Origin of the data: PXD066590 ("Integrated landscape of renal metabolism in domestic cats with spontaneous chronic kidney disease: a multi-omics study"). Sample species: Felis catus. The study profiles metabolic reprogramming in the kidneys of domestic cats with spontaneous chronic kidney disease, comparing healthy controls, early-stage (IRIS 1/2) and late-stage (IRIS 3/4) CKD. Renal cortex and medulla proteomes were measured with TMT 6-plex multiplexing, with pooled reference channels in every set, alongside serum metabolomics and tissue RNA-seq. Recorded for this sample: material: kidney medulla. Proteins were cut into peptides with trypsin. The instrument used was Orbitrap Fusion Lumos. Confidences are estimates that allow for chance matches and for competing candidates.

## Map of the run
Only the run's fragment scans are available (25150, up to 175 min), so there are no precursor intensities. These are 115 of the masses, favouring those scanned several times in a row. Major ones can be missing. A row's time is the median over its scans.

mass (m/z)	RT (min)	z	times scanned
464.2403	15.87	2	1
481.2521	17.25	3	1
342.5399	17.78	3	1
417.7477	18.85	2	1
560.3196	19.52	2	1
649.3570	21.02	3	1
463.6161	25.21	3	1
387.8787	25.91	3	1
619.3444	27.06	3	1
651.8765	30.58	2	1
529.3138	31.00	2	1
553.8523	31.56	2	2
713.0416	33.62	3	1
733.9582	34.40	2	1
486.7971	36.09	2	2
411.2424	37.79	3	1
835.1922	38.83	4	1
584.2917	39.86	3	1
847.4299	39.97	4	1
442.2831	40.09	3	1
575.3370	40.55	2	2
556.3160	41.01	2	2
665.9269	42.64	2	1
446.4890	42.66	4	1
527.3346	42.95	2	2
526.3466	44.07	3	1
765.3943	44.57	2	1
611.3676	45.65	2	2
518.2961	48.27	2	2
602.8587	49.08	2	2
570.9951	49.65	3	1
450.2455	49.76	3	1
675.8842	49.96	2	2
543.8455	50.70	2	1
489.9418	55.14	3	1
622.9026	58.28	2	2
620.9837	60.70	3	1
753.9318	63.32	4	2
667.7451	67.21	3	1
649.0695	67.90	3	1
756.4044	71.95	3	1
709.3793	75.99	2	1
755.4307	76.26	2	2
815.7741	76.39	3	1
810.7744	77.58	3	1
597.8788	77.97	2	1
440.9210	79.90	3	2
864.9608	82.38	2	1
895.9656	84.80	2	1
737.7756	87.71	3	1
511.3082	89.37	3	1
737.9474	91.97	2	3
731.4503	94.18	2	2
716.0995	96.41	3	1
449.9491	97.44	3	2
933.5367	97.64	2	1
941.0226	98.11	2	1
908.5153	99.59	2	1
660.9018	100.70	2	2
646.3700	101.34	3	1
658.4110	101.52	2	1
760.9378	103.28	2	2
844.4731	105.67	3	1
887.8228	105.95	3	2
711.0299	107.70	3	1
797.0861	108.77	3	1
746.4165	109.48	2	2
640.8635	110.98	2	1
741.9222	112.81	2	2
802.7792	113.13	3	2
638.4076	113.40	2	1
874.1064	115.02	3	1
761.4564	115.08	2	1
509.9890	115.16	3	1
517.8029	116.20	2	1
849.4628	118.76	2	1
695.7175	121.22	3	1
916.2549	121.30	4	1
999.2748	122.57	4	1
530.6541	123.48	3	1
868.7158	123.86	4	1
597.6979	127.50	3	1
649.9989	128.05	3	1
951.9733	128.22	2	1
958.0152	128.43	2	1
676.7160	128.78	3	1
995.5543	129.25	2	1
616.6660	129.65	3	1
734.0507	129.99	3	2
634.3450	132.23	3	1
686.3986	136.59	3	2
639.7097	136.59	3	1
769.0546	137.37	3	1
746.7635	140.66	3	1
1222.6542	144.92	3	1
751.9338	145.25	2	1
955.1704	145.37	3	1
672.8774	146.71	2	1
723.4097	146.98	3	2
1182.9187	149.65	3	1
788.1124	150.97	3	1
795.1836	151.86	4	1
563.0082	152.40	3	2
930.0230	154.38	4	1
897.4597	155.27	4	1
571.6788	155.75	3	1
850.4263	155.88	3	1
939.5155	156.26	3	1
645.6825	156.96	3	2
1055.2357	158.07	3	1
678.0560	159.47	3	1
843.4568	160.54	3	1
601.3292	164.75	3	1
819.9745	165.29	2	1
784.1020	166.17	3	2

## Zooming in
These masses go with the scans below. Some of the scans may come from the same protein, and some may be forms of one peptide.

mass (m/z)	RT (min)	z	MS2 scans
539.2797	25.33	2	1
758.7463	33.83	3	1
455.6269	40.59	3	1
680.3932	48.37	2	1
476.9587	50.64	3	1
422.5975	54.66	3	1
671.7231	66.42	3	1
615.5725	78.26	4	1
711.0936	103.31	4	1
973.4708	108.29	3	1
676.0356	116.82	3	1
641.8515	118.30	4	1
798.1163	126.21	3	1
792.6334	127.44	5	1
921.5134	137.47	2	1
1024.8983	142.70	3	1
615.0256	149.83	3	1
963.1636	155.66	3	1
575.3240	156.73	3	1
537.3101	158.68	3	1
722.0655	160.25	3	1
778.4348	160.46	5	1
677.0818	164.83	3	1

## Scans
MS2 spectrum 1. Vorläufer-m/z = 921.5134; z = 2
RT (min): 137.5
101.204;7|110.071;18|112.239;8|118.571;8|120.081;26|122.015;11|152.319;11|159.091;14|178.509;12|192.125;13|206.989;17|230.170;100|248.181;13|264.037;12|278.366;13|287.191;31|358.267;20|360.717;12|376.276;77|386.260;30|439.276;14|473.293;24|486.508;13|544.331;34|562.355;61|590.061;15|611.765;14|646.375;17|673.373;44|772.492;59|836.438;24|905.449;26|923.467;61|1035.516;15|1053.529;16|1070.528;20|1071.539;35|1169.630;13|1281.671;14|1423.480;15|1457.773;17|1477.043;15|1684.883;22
Best candidate: (+229.16)-GVSAEYSFPIWK(+229.16) - 0.99
From: POTRA domain-containing protein (SAMM50, A0ABI7YF38)
Explained peaks: 120.08 [Imm-F] | 159.09 [Imm-W] | 230.17 [intact tag] | 287.19 [b1] | 358.27 [a2] | 376.28 [y1] | 386.26 [b2] | 473.29 [b3] | 544.33 [b4] | 562.36 [y2] | 673.37 [b5] | 772.49 [y4] | 836.44 [b6] | 905.45 [b7-H2O] | 923.47 [b7] | 1070.53 [b8] | 1281.67 [y8-NH3]

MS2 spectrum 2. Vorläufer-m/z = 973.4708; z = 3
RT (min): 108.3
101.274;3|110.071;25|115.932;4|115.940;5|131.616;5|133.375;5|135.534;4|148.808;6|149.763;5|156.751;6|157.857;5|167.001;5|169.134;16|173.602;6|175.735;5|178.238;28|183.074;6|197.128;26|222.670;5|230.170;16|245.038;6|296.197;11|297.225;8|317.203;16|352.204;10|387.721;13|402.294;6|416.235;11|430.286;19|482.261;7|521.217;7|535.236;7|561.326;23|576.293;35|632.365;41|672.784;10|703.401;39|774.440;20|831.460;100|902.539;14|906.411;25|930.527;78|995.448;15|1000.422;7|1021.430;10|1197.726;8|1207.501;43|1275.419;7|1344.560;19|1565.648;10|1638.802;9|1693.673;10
Best candidate: (+229.16)-SIMAAAGVPVVEGYHGEDQSDQC(+57.02)LR - 0.99
From: Methylcrotonoyl-CoA carboxylase 1 (MCCC1, A0ABI7YYC7)
Explained peaks: 110.07 [Imm-H] | 169.13 [internal-VP-CO] | 197.13 [internal-VP] | 230.17 [intact tag] | 296.20 [internal-VPV] | 317.20 [b1] | 402.29 [a2] | 430.29 [b2] | 482.26 [internal-PVVEG] | 561.33 [b3] | 576.29 [y4] | 632.37 [b4] | 672.78 [y11(2+)] | 703.40 [b5] | 774.44 [b6] | 831.46 [b7] | 902.54 [a8] | 906.41 [y7] | 930.53 [b8] | 1021.43 [y8] | 1207.50 [y10] | 1344.56 [y11] | 1693.67 [y14]

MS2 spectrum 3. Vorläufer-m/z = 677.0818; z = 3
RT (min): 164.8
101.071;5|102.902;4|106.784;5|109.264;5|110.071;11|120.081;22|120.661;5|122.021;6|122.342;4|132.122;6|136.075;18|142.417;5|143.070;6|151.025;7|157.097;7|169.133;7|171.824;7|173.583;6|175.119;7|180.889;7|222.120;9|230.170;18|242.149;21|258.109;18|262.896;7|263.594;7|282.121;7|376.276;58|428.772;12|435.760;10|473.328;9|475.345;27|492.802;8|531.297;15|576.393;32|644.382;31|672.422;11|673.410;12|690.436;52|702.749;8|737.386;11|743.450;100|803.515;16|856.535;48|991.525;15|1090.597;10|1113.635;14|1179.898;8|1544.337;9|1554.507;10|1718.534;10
Best candidate: (+229.16)-SVDLVIQELINTVK(+229.16) - 0.99
From: dynamin GTPase (DNM3, A0ABI7WCV6)
Explained peaks: 101.07 [Imm-Q] | 230.17 [intact tag] | 242.15 [internal-IQ] | 258.11 [internal-QE] | 376.28 [y1] | 475.35 [y2] | 531.30 [b3] | 576.39 [y3] | 644.38 [b4] | 672.42 [y4-H2O] | 673.41 [y4-NH3] | 690.44 [y4] | 743.45 [b5] | 803.52 [y5] | 856.54 [b6] | 1113.64 [b8]

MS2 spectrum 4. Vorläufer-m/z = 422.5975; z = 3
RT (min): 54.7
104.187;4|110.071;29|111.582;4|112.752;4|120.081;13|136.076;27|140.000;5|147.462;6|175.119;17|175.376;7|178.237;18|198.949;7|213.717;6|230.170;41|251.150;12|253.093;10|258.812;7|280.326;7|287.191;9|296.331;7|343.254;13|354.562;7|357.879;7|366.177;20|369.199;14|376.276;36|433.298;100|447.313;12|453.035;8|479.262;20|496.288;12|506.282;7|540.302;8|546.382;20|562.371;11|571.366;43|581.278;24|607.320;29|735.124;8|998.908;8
Best candidate: LHDLQLLGK(+229.16) - 0.99
From: Vitellogenin domain-containing protein (APOB, A0ABI7X5H2)
Explained peaks: 110.07 [Imm-H] | 230.17 [intact tag] | 251.15 [b2] | 253.09 [internal-HD] | 366.18 [b3] | 376.28 [y1] | 433.30 [y2] | 479.26 [b4] | 546.38 [y3] | 607.32 [b5]

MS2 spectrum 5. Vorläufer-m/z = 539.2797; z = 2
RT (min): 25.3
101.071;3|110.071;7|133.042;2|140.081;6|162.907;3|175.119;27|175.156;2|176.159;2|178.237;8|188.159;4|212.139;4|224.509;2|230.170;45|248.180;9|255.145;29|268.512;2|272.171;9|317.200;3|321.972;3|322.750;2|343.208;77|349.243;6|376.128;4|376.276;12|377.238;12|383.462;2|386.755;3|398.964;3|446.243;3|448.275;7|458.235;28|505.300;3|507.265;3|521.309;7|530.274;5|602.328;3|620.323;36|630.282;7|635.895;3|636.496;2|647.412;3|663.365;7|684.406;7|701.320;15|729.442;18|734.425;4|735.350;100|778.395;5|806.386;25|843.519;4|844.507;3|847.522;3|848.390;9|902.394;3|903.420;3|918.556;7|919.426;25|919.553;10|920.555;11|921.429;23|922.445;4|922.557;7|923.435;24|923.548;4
Best candidate: (+229.16)-FDGAEGPR - 0.90
From: HTH La-type RNA-binding domain-containing protein (LARP1, A0ABI7X0W8)
Explained peaks: 175.12 [y1] | 230.17 [intact tag] | 255.15 [y2-NH3] | 272.17 [y2] | 349.24 [a1] | 377.24 [b1] | 458.24 [y4] | 530.27 [precursor-H2O(2+)] | 620.32 [b4] | 701.32 [y7] | 778.40 [a6] | 806.39 [b6]

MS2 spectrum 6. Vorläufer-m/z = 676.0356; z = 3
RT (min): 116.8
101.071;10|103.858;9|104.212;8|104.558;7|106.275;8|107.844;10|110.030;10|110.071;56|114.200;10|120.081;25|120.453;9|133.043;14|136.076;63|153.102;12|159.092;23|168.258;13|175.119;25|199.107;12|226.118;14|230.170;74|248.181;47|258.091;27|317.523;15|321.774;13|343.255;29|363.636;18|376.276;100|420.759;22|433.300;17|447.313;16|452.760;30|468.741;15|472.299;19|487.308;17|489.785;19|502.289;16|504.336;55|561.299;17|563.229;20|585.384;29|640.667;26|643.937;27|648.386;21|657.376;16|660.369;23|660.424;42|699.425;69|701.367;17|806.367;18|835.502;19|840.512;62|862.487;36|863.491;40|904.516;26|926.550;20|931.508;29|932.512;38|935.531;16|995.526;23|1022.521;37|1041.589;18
Best candidate: (+229.16)-LELNYC(+57.02)VPM(+15.99)GVQK(+229.16) selected as M+1 - 0.98
From: POTRA domain-containing protein (SAMM50, A0ABI7YF38)
Explained peaks: 101.07 [Imm-Q] | 133.04 [Imm-C(cam)] | 136.08 [Imm-Y] | 230.17 [intact tag] | 343.26 [b1] | 376.28 [y1] | 420.76 [y6-CH4SO(2+)] | 452.76 [y6(2+)] | 472.30 [b2] | 487.31 [y2-NH3] | 502.29 [y7(2+)] | 504.34 [y2] | 585.38 [b3] | 660.42 [y4] | 699.43 [b4] | 840.51 [y6-CH4SO] | 862.49 [b5] | 863.49 [b5 isotope] | 904.52 [y6] | 1022.52 [b6]

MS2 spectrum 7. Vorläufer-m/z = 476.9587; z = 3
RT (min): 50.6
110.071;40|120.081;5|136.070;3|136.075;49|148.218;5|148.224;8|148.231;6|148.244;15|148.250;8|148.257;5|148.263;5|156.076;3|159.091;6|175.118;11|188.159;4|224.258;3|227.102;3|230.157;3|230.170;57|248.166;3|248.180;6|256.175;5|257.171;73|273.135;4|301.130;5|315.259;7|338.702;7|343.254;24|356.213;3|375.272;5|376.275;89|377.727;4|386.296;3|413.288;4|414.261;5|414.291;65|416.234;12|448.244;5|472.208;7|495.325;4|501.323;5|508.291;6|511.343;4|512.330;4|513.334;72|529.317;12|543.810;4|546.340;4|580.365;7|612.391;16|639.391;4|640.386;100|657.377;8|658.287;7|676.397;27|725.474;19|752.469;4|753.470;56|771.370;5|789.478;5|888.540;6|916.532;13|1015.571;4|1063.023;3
Best candidate: (+229.16)-IAPELYHK(+229.16) - 0.99
From: Lysine--tRNA ligase (KARS1, A0ABI7W7T6)
Explained peaks: 110.07 [Imm-H] | 136.08 [Imm-Y] | 227.10 [internal-PE] | 230.17 [intact tag] | 257.17 [y2(2+)] | 273.14 [internal-YH-CO] | 301.13 [internal-YH] | 315.26 [a1] | 338.70 [y3(2+)] | 343.25 [b1] | 376.28 [y1] | 386.30 [a2] | 414.29 [b2] | 495.33 [y2-H2O] | 508.29 [y6(2+)] | 511.34 [b3] | 513.33 [y2] | 543.81 [y7(2+)] | 612.39 [a4] | 640.39 [b4] | 676.40 [y3] | 725.47 [a5] | 753.47 [b5] | 789.48 [y4] | 888.54 [a6] | 916.53 [b6] | 1015.57 [y6]

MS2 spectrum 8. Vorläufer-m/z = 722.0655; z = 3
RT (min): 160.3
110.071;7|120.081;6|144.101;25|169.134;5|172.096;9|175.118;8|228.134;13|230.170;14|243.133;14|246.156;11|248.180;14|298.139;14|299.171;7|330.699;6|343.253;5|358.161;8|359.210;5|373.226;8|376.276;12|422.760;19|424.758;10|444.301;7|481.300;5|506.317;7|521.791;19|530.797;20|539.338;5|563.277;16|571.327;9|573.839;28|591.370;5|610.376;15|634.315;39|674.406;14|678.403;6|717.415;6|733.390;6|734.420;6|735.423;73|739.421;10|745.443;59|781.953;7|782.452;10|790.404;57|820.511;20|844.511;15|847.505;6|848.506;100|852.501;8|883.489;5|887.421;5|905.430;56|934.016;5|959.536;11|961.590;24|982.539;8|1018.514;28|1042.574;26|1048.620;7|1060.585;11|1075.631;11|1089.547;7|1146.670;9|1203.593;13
Best candidate: (+229.16)-LTFSGLLNALDGVASTEAR - 0.99
From: Mitochondrial chaperone BCS1 (BCS1L, A0ABI7YQZ1)
Explained peaks: 120.08 [Imm-F] | 175.12 [y1] | 228.13 [internal-LN] | 230.17 [intact tag] | 246.16 [y2] | 299.17 [internal-LNA] | 343.25 [b1] | 444.30 [b2] | 563.28 [y5] | 591.37 [b3] | 634.32 [y6] | 678.40 [b4] | 717.42 [b5-H2O] | 735.42 [b5] | 790.40 [y8] | 820.51 [a6] | 848.51 [b6] | 887.42 [y9-H2O] | 905.43 [y9] | 961.59 [b7] | 1018.51 [y10] | 1075.63 [b8] | 1089.55 [y11] | 1146.67 [b9] | 1203.59 [y12]

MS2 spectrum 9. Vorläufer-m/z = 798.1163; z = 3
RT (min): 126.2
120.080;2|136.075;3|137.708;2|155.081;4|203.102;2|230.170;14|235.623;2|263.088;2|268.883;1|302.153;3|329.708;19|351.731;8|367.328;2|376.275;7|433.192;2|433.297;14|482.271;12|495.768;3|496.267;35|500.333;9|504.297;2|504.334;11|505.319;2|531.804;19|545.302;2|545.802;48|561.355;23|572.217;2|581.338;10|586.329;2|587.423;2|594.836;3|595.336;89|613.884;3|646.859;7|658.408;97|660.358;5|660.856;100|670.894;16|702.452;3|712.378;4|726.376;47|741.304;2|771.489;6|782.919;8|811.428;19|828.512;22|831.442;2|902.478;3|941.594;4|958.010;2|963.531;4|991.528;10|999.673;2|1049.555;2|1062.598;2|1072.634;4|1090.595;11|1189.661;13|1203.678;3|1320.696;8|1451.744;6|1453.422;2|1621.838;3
Best candidate: (+229.16)-K(+229.16)DC(+57.02)EVVMMIGLPGAGK(+229.16) - 0.99
From: Uncharacterized protein (HNRNPU, A0ABI7WLZ7)
Explained peaks: 155.08 [internal-PG] | 230.17 [intact tag] | 263.09 [internal-MM] | 302.15 [internal-MIG] | 329.71 [y5(2+)] | 351.73 [b2(2+)] | 376.28 [y1] | 433.19 [internal-MMIG] | 433.30 [y2] | 496.27 [b4(2+)] | 504.33 [y3] | 545.80 [b5(2+)] | 561.36 [y4] | 586.33 [b6-H2O(2+)] | 587.42 [b1] | 595.34 [b6(2+)] | 658.41 [y5] | 660.86 [b7(2+)] | 702.45 [b2] | 726.38 [b8(2+)] | 771.49 [y6] | 782.92 [b9(2+)] | 811.43 [b10(2+)] | 828.51 [y7] | 941.59 [y8] | 963.53 [a4] | 991.53 [b4] | 1062.60 [a5] | 1072.63 [y9] | 1090.60 [b5] | 1189.66 [b6] | 1203.68 [y10] | 1320.70 [b7] | 1451.74 [b8] | 1621.84 [b10]

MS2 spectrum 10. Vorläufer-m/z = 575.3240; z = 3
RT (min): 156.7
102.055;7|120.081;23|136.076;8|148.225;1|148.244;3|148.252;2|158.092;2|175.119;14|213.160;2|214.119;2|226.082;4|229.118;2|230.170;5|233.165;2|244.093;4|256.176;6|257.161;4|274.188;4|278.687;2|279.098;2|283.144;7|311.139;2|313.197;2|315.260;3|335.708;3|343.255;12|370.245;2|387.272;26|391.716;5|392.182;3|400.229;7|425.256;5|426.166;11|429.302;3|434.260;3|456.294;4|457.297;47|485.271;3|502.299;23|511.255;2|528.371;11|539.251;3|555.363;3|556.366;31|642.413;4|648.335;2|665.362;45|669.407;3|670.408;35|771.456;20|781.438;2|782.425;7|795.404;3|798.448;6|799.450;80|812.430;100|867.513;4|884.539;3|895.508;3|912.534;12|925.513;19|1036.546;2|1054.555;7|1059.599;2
Best candidate: (+229.16)-INVNEIFYDLVR - 0.99
From: small monomeric GTPase (RAP1A, A0ABI8A4B4)
Explained peaks: 102.06 [Imm-E] | 120.08 [Imm-F] | 136.08 [Imm-Y] | 158.09 [y1-NH3] | 175.12 [y1] | 213.16 [internal-LV] | 214.12 [internal-NV] | 226.08 [internal-NE-H2O] | 229.12 [internal-DL] | 230.17 [intact tag] | 244.09 [internal-NE] | 256.18 [y2-H2O] | 257.16 [y2-NH3] | 274.19 [y2] | 279.10 [internal-YD] | 283.14 [internal-FY-CO] | 311.14 [internal-FY] | 315.26 [a1] | 343.26 [b1] | 370.25 [y3-NH3] | 387.27 [y3] | 392.18 [internal-YDL] | 426.17 [internal-FYD] | 429.30 [a2] | 457.30 [b2] | 485.27 [y4-NH3] | 502.30 [y4] | 528.37 [a3] | 539.25 [internal-IFYD] | 556.37 [b3] | 642.41 [a4] | 648.34 [y5-NH3] | 665.36 [y5] | 670.41 [b4] | 771.46 [a5] | 781.44 [b5-H2O] | 782.43 [b5-NH3] | 795.40 [y6-NH3] | 799.45 [b5] | 812.43 [y6] | 884.54 [a6] | 895.51 [b6-NH3] | 912.53 [b6] | 925.51 [y7] | 1036.55 [y8-H2O] | 1054.56 [y8] | 1059.60 [b7]

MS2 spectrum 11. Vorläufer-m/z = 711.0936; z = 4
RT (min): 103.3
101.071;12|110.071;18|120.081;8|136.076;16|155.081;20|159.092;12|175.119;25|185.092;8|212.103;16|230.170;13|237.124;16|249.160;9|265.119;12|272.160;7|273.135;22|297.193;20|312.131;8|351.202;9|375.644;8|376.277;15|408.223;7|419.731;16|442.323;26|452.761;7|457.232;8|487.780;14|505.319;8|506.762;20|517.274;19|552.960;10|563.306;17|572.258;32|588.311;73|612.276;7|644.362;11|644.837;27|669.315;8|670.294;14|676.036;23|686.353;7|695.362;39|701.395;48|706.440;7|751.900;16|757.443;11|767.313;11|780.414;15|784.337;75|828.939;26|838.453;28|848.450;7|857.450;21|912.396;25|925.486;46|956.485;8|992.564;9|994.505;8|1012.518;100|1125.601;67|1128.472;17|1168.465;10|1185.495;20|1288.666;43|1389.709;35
Best candidate: NWRDPDQTDGPGLTYLSSHIANVER - 0.99
From: Gelsolin (GSN, A0ABI7X3H6)
Explained peaks: 101.07 [Imm-Q] | 110.07 [Imm-H] | 136.08 [Imm-Y] | 155.08 [internal-GP] | 159.09 [Imm-W] | 175.12 [y1] | 212.10 [internal-GPG] | 237.12 [internal-TY-CO] | 265.12 [internal-TY] | 272.16 [internal-GLT] | 273.14 [a2] | 312.13 [internal-SSH] | 351.20 [y6(2+)] | 419.73 [y7(2+)] | 457.23 [b3] | 506.76 [y9(2+)] | 517.27 [y4] | 552.96 [y15(3+)] | 563.31 [y10(2+)] | 572.26 [b4] | 588.31 [y5] | 644.84 [y11(2+)] | 669.32 [b5] | 670.29 [b12(2+)] | 686.35 [y12-H2O(2+)] | 695.36 [y12(2+)] | 701.40 [y6] | 751.90 [y13(2+)] | 767.31 [b6-NH3] | 780.41 [y14(2+)] | 784.34 [b6] | 828.94 [y15(2+)] | 838.45 [y7] | 848.45 [y16-H2O(2+)] | 857.45 [y16(2+)] | 912.40 [b7] | 925.49 [y8] | 956.49 [y18-H2O(2+)] | 994.51 [y9-H2O] | 1012.52 [y9] | 1125.60 [y10] | 1128.47 [b9] | 1168.47 [b10-NH3] | 1185.50 [b10] | 1288.67 [y11] | 1389.71 [y12]

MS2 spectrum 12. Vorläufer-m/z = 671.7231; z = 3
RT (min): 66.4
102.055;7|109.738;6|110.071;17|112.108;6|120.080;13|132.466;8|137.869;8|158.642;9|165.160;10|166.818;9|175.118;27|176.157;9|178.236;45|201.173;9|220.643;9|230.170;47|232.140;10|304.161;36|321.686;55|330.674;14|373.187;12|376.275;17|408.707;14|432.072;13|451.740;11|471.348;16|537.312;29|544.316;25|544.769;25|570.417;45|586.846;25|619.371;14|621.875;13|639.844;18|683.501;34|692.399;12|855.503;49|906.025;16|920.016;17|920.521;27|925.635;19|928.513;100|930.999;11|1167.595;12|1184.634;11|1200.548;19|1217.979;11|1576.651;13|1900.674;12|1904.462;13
Best candidate: K(+229.16)LVILEGELERAEER - 0.75; (+229.16)-KLVILEGELERAEER - 0.20
The fragments leave the site open.
From: Tropomyosin 4 (TPM4, A0ABI7YWZ5)
Explained peaks (best match): 102.06 [Imm-E] | 175.12 [y1] | 230.17 [intact tag] | 304.16 [y2] | 330.67 [y5(2+)] | 451.74 [y7(2+)] | 471.35 [b2] | 544.77 [y9(2+)] | 570.42 [b3] | 683.50 [b4] | 855.50 [b13(2+)] | 920.02 [b14(2+)] | 920.52 [b14(2+) isotope] | 925.64 [b6] | 1200.55 [y10-NH3]

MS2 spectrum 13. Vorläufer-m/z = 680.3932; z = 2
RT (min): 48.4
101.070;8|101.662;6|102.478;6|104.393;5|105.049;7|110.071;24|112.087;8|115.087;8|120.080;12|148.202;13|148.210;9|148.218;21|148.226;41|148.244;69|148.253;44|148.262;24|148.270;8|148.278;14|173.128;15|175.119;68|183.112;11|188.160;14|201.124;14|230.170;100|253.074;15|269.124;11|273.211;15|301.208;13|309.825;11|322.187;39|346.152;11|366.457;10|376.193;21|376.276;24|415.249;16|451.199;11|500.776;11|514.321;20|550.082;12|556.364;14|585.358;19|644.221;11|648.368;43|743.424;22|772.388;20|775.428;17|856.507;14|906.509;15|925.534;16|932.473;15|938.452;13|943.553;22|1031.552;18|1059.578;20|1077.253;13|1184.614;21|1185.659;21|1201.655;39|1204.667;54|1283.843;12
Best candidate: (+229.16)-ANVATGISIER - 0.99
From: Vitellogenin domain-containing protein (APOB, A0ABI7X5H2)
Explained peaks: 112.09 [Imm-R-NH3] | 175.12 [y1] | 230.17 [intact tag] | 273.21 [a1] | 301.21 [b1] | 415.25 [b2] | 514.32 [b3] | 585.36 [b4] | 743.42 [b6] | 775.43 [y7] | 856.51 [b7] | 925.53 [b8-H2O] | 943.55 [b8] | 1059.58 [y10] | 1185.66 [b10]

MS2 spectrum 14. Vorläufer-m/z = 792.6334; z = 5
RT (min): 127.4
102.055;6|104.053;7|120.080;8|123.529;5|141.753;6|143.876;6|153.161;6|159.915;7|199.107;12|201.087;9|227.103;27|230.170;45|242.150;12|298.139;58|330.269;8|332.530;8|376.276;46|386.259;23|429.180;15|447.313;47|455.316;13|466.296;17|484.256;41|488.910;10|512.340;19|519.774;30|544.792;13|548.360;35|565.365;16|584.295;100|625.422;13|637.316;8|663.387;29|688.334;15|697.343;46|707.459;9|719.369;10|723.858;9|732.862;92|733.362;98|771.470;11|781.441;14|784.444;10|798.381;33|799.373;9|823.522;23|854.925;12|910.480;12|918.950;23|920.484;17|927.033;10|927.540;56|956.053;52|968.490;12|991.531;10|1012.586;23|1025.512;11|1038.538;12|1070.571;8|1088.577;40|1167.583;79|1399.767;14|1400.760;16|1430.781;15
Best candidate: (+229.16)-VHVSEEGAEPEAMLQVLGPK(+229.16)PTLPAGAEDTAK(+229.16) - 0.99
From: Gelsolin (GSN, A0ABI7X3H6)
Explained peaks: 102.06 [Imm-E] | 104.05 [Imm-M] | 199.11 [internal-PT] | 201.09 [internal-AE] | 227.10 [internal-EP] | 230.17 [intact tag] | 242.15 [internal-LQ] | 298.14 [internal-AEP] | 376.28 [y1] | 429.18 [internal-PEAM] | 447.31 [y2] | 455.32 [internal-PK(+229.16)] | 466.30 [b2] | 484.26 [b7(2+)] | 512.34 [internal-GPK(+229.16)] | 519.77 [b8(2+)] | 544.79 [y9(2+)] | 548.36 [y3] | 565.37 [b3] | 584.30 [b9(2+)] | 625.42 [internal-LGPK(+229.16)] | 663.39 [y4] | 688.33 [b11-H2O(2+)] | 697.34 [b11(2+)] | 723.86 [b12-H2O(2+)] | 732.86 [b12(2+)] | 733.36 [b12(2+) isotope] | 781.44 [b5] | 798.38 [b13(2+)] | 854.93 [b14(2+)] | 910.48 [b6] | 918.95 [b15(2+)] | 920.48 [y7] | 927.54 [y14(2+)] | 956.05 [y15(2+)] | 968.49 [b16(2+)] | 991.53 [y8] | 1012.59 [y16(2+)] | 1038.54 [b8] | 1070.57 [y9-H2O] | 1088.58 [y9] | 1167.58 [b9] | 1399.77 [y12] | 1400.76 [y12 isotope]

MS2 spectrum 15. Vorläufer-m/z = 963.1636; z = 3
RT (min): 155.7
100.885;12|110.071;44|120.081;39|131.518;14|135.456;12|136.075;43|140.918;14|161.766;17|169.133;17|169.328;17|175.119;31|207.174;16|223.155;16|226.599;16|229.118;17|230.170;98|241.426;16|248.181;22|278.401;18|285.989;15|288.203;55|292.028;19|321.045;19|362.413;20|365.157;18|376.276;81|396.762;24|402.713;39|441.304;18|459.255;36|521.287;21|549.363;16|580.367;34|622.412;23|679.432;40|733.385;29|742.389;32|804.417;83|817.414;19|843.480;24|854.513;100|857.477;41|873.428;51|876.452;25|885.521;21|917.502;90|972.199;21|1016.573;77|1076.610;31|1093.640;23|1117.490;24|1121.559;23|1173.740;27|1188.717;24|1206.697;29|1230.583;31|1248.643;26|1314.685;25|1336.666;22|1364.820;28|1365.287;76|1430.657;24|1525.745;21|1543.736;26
Best candidate: (+229.16)-NGQGFALVYSITAQSTFNDLQDLR - 0.90
From: small monomeric GTPase (RAP1A, A0ABI8A4B4)
Explained peaks: 120.08 [Imm-F] | 136.08 [Imm-Y] | 175.12 [y1] | 230.17 [intact tag] | 288.20 [y2] | 733.39 [b5] | 804.42 [b6] | 917.50 [b7] | 1016.57 [b8] | 1121.56 [y9] | 1248.64 [b10-H2O] | 1336.67 [y11]

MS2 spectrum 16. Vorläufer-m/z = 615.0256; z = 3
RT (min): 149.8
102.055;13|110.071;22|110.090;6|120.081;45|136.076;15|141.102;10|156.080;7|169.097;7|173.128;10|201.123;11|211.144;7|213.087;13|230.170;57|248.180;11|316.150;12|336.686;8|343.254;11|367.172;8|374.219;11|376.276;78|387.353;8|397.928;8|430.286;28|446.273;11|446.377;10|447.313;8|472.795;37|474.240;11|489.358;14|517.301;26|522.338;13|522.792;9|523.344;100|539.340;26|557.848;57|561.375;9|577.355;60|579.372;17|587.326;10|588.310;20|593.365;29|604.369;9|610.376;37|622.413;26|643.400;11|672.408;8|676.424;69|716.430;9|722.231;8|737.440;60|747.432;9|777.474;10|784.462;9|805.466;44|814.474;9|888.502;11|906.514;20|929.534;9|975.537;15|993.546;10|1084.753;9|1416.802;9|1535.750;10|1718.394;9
Best candidate: (+229.16)-SLFVETSLDVFK(+229.16) - 0.99
From: Dehydrogenase/reductase 7 (DHRS7, A0ABI7ZD10)
Explained peaks: 102.06 [Imm-E] | 120.08 [Imm-F] | 173.13 [internal-SL-CO] | 201.12 [internal-SL] | 230.17 [intact tag] | 316.15 [internal-SLD] | 376.28 [y1] | 430.29 [b2] | 523.34 [y2] | 577.36 [b3] | 622.41 [y3] | 676.42 [b4] | 737.44 [y4] | 777.47 [a5] | 805.47 [b5] | 888.50 [b6-H2O] | 906.51 [b6] | 975.54 [b7-H2O] | 993.55 [b7]

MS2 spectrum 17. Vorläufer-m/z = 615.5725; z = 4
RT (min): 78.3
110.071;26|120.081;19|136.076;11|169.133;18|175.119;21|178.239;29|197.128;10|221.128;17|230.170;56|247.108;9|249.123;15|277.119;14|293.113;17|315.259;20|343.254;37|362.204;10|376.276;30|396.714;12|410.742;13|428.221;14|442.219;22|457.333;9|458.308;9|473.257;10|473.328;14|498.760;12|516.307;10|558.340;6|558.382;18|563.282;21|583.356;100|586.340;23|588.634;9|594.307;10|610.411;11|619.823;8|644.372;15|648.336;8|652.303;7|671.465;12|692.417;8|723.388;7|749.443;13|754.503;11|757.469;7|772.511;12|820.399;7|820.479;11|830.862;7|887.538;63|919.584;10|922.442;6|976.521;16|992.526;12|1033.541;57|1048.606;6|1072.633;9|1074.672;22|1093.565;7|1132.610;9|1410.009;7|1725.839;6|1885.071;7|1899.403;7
Best candidate: (+229.16)-DAGLHC(+57.02)LELGATGDAGPHALVR - 0.99
From: phosphoribosylformylglycinamidine synthase (PFAS, A0ABI8AJN8)
Explained peaks: 110.07 [Imm-H] | 175.12 [y1] | 230.17 [intact tag] | 362.20 [b5(2+)] | 410.74 [y8(2+)] | 442.22 [b6(2+)] | 458.31 [y4] | 473.26 [b3] | 498.76 [b7(2+)] | 558.34 [a4] | 563.28 [b8(2+)] | 586.34 [b4] | 619.82 [b9(2+)] | 648.34 [b10(2+)] | 692.42 [y6] | 749.44 [y7] | 820.40 [b14(2+)] | 820.48 [y8] | 992.53 [y10] | 1093.57 [y11]

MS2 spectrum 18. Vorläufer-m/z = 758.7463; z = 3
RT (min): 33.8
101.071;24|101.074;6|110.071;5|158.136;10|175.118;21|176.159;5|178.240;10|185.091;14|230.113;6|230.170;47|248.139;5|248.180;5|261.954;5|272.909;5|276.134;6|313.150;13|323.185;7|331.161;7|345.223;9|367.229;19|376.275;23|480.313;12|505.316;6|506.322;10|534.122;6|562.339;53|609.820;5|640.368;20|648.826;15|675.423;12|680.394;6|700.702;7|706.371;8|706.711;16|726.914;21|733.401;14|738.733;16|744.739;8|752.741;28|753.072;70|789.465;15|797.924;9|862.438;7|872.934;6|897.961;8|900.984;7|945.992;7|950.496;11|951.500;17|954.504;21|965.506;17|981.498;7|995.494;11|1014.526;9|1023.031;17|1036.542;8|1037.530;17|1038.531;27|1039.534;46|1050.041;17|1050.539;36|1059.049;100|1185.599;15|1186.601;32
Best candidate: (+229.16)-HIAEEADRK(+229.16)YEEVAR - 0.99
From: Tropomyosin 4 (TPM4, A0ABI7YWZ5)
Explained peaks: 110.07 [Imm-H] | 175.12 [y1] | 230.17 [intact tag] | 345.22 [y3] | 367.23 [b1] | 480.31 [b2] | 640.37 [y8(2+)] | 680.39 [b4] | 733.40 [y10(2+)] | 752.74 [precursor-H2O(3+)] | 753.07 [precursor-NH3(3+)] | 797.92 [y11(2+)] | 862.44 [y12(2+)] | 897.96 [y13(2+)] | 900.98 [b11(2+)] | 945.99 [y14-NH3(2+)] | 954.50 [y14(2+)] | 965.51 [b12(2+)] | 995.49 [b7]

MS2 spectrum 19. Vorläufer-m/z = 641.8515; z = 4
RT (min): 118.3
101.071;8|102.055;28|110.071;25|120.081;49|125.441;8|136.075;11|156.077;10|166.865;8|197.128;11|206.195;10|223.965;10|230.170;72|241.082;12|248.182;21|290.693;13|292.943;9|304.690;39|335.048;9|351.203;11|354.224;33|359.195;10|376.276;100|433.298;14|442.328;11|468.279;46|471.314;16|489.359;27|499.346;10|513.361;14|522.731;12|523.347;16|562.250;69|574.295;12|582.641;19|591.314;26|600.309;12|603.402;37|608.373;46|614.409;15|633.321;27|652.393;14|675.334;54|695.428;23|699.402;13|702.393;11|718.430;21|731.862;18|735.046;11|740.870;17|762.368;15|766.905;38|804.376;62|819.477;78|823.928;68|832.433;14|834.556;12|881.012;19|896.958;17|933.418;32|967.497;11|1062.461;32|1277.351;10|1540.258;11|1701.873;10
Best candidate: (+229.16)-C(+57.02)GDLEEELK(+229.16)NVTN(+0.98)NLK(+229.16) - 0.98
From: Tropomyosin 4 (TPM4, A0ABI7YWZ5)
Explained peaks: 102.06 [Imm-E] | 230.17 [intact tag] | 351.20 [y4-NH3(2+)] | 376.28 [y1] | 489.36 [y2] | 562.25 [b3] | 603.40 [y3] | 675.33 [b4] | 695.43 [y8(2+)] | 718.43 [y4] | 766.91 [b9(2+)] | 804.38 [b5] | 819.48 [y5] | 823.93 [b10(2+)] | 881.01 [y11(2+)] | 933.42 [b6] | 1062.46 [b7]

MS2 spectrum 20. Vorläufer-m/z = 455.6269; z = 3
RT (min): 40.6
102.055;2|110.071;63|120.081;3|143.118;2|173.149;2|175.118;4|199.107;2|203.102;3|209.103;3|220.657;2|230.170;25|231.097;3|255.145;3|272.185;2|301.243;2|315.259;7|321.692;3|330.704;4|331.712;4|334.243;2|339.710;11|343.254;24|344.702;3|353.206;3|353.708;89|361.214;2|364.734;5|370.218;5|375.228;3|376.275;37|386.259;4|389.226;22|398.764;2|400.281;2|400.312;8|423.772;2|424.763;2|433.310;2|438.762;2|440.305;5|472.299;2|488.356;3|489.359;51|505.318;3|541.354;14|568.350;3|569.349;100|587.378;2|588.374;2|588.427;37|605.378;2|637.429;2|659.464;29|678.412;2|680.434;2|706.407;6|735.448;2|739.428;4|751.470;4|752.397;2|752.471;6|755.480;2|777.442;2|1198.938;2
Best candidate: (+229.16)-LPEHAVLK(+229.16) - 0.99
From: Uncharacterized protein (HNRNPU, A0ABI7WLZ7)
Explained peaks: 102.06 [Imm-E] | 110.07 [Imm-H] | 209.10 [internal-HA] | 230.17 [intact tag] | 315.26 [a1] | 343.25 [b1] | 344.70 [b4-H2O(2+)] | 353.71 [b4(2+)] | 376.28 [y1] | 389.23 [b5(2+)] | 398.76 [y5(2+)] | 438.76 [b6(2+)] | 440.31 [b2] | 489.36 [y2] | 541.35 [a3] | 569.35 [b3] | 588.43 [y3] | 659.46 [y4] | 678.41 [a4] | 706.41 [b4] | 777.44 [b5]

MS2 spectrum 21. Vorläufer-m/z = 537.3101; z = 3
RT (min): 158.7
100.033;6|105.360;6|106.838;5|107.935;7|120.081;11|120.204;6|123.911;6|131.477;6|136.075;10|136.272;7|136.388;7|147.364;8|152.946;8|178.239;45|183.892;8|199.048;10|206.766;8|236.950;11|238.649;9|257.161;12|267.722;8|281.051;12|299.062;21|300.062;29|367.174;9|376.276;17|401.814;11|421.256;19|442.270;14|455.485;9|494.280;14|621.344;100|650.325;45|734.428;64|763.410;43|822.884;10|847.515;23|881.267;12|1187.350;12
Best candidate: (+229.16)-YLDLILNDFVR - 0.99
From: Lysine--tRNA ligase (KARS1, A0ABI7W7T6)
Explained peaks: 120.08 [Imm-F] | 136.08 [Imm-Y] | 257.16 [y2-NH3] | 421.26 [y3] | 621.34 [b3] | 650.33 [y5] | 734.43 [b4] | 763.41 [y6] | 847.52 [b5]

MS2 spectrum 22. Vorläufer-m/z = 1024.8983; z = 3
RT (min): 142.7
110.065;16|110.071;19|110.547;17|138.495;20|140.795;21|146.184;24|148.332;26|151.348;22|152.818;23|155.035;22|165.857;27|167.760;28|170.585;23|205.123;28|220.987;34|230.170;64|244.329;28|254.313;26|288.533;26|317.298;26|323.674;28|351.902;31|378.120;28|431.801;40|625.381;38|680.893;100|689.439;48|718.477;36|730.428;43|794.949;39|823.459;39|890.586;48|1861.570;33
Best candidate: (+229.16)-K(+229.16)GFVPNMQVEGVFYVNDALEK(+229.16) selected as M+1 - 0.85; other - 0.15
From: RNA-splicing ligase RtcB homolog (RTCB, A0ABI7ZBM5)
Explained peaks: 230.17 [intact tag] | 680.89 [b8(2+)] | 689.44 [y4] | 730.43 [b9(2+)] | 794.95 [b10(2+)] | 823.46 [b11(2+)] | 890.59 [b4]

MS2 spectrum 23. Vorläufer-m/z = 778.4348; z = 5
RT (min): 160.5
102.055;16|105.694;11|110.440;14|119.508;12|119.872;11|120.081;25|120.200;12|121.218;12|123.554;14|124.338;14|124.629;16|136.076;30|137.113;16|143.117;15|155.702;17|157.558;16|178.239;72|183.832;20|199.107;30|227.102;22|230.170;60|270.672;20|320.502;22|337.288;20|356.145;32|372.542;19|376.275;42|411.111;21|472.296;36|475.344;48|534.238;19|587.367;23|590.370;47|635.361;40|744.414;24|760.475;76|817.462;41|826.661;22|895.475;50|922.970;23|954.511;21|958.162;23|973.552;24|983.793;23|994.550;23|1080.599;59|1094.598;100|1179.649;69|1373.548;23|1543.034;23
Best candidate: (+229.16)-EIYPYVIQELRPTLNELGISTPEELGLDK(+229.16)V selected as M+1 - 0.90
From: Cytochrome c oxidase subunit 5A, mitochondrial (COX5A, A0ABI7ZZN3)
Explained peaks: 102.06 [Imm-E] | 136.08 [Imm-Y] | 230.17 [intact tag] | 356.15 [internal-PEE] | 472.30 [b2] | 475.34 [y2] | 590.37 [y3] | 635.36 [b3] | 760.48 [y5] | 817.46 [b11(2+)] | 895.48 [b5] | 994.55 [b6] | 1094.60 [b16(2+)] | 1179.65 [b18(2+)]

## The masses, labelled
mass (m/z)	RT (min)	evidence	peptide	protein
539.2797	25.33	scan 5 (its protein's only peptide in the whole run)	(+229.16)-FDGAEGPR	LARP1 (rests on one peptide)
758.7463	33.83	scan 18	(+229.16)-HIAEEADRK(+229.16)YEEVAR	TPM4
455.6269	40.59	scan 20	(+229.16)-LPEHAVLK(+229.16)	HNRNPU
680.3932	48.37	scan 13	(+229.16)-ANVATGISIER	APOB
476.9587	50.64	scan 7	(+229.16)-IAPELYHK(+229.16)	KARS1
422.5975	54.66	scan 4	LHDLQLLGK(+229.16)	APOB
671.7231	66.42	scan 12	K(+229.16)LVILEGELERAEER (site uncertain)	TPM4
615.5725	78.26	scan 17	(+229.16)-DAGLHC(+57.02)LELGATGDAGPHALVR	PFAS
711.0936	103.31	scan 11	NWRDPDQTDGPGLTYLSSHIANVER	GSN
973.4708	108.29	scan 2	(+229.16)-SIMAAAGVPVVEGYHGEDQSDQC(+57.02)LR	MCCC1
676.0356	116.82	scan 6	(+229.16)-LELNYC(+57.02)VPM(+15.99)GVQK(+229.16) selected as M+1	SAMM50
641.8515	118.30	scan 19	(+229.16)-C(+57.02)GDLEEELK(+229.16)NVTN(+0.98)NLK(+229.16)	TPM4
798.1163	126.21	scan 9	(+229.16)-K(+229.16)DC(+57.02)EVVMMIGLPGAGK(+229.16)	HNRNPU
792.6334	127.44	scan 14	(+229.16)-VHVSEEGAEPEAMLQVLGPK(+229.16)PTLPAGAEDTAK(+229.16)	GSN
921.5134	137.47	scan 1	(+229.16)-GVSAEYSFPIWK(+229.16)	SAMM50
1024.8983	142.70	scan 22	(+229.16)-K(+229.16)GFVPNMQVEGVFYVNDALEK(+229.16) selected as M+1	RTCB
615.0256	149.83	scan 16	(+229.16)-SLFVETSLDVFK(+229.16)	DHRS7
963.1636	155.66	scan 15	(+229.16)-NGQGFALVYSITAQSTFNDLQDLR	RAP1A
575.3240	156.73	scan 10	(+229.16)-INVNEIFYDLVR	RAP1A
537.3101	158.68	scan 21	(+229.16)-YLDLILNDFVR	KARS1
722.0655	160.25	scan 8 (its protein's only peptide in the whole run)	(+229.16)-LTFSGLLNALDGVASTEAR	BCS1L (rests on one peptide)
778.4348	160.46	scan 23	(+229.16)-EIYPYVIQELRPTLNELGISTPEELGLDK(+229.16)V selected as M+1	COX5A
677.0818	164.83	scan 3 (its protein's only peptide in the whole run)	(+229.16)-SVDLVIQELINTVK(+229.16)	DNM3 (rests on one peptide)

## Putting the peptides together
- Scans 1 and 6: 2 peptides of POTRA domain-containing protein (SAMM50, A0ABI7YF38). These scans cover residues 210-221 and 440-452 of its 469 residues.
- Scans 4 and 13: 2 peptides of Vitellogenin domain-containing protein (APOB, A0ABI7X5H2). These scans cover residues 192-202 and 784-792 of its 4441 residues.
- Scans 7 and 21: 2 peptides of Lysine--tRNA ligase (KARS1, A0ABI7W7T6). These scans cover residues 259-269 and 326-333 of its 625 residues.
- Scans 9 and 20: 2 peptides of Uncharacterized protein (HNRNPU, A0ABI7WLZ7). These scans cover residues 476-491 and 609-616 of its 814 residues.
- Scans 10 and 15: 2 peptides of small monomeric GTPase (RAP1A, A0ABI8A4B4). These scans cover residues 74-97 and 152-163 of its 184 residues.
- Scans 11 and 14: 2 peptides of Gelsolin (GSN, A0ABI7X3H6). These scans cover residues 267-298 and 404-428 of its 791 residues.
- Scans 12, 18 and 19: 3 peptides of Tropomyosin 4 (TPM4, A0ABI7YWZ5). These scans cover residues 117-146 and 154-169 of its 248 residues.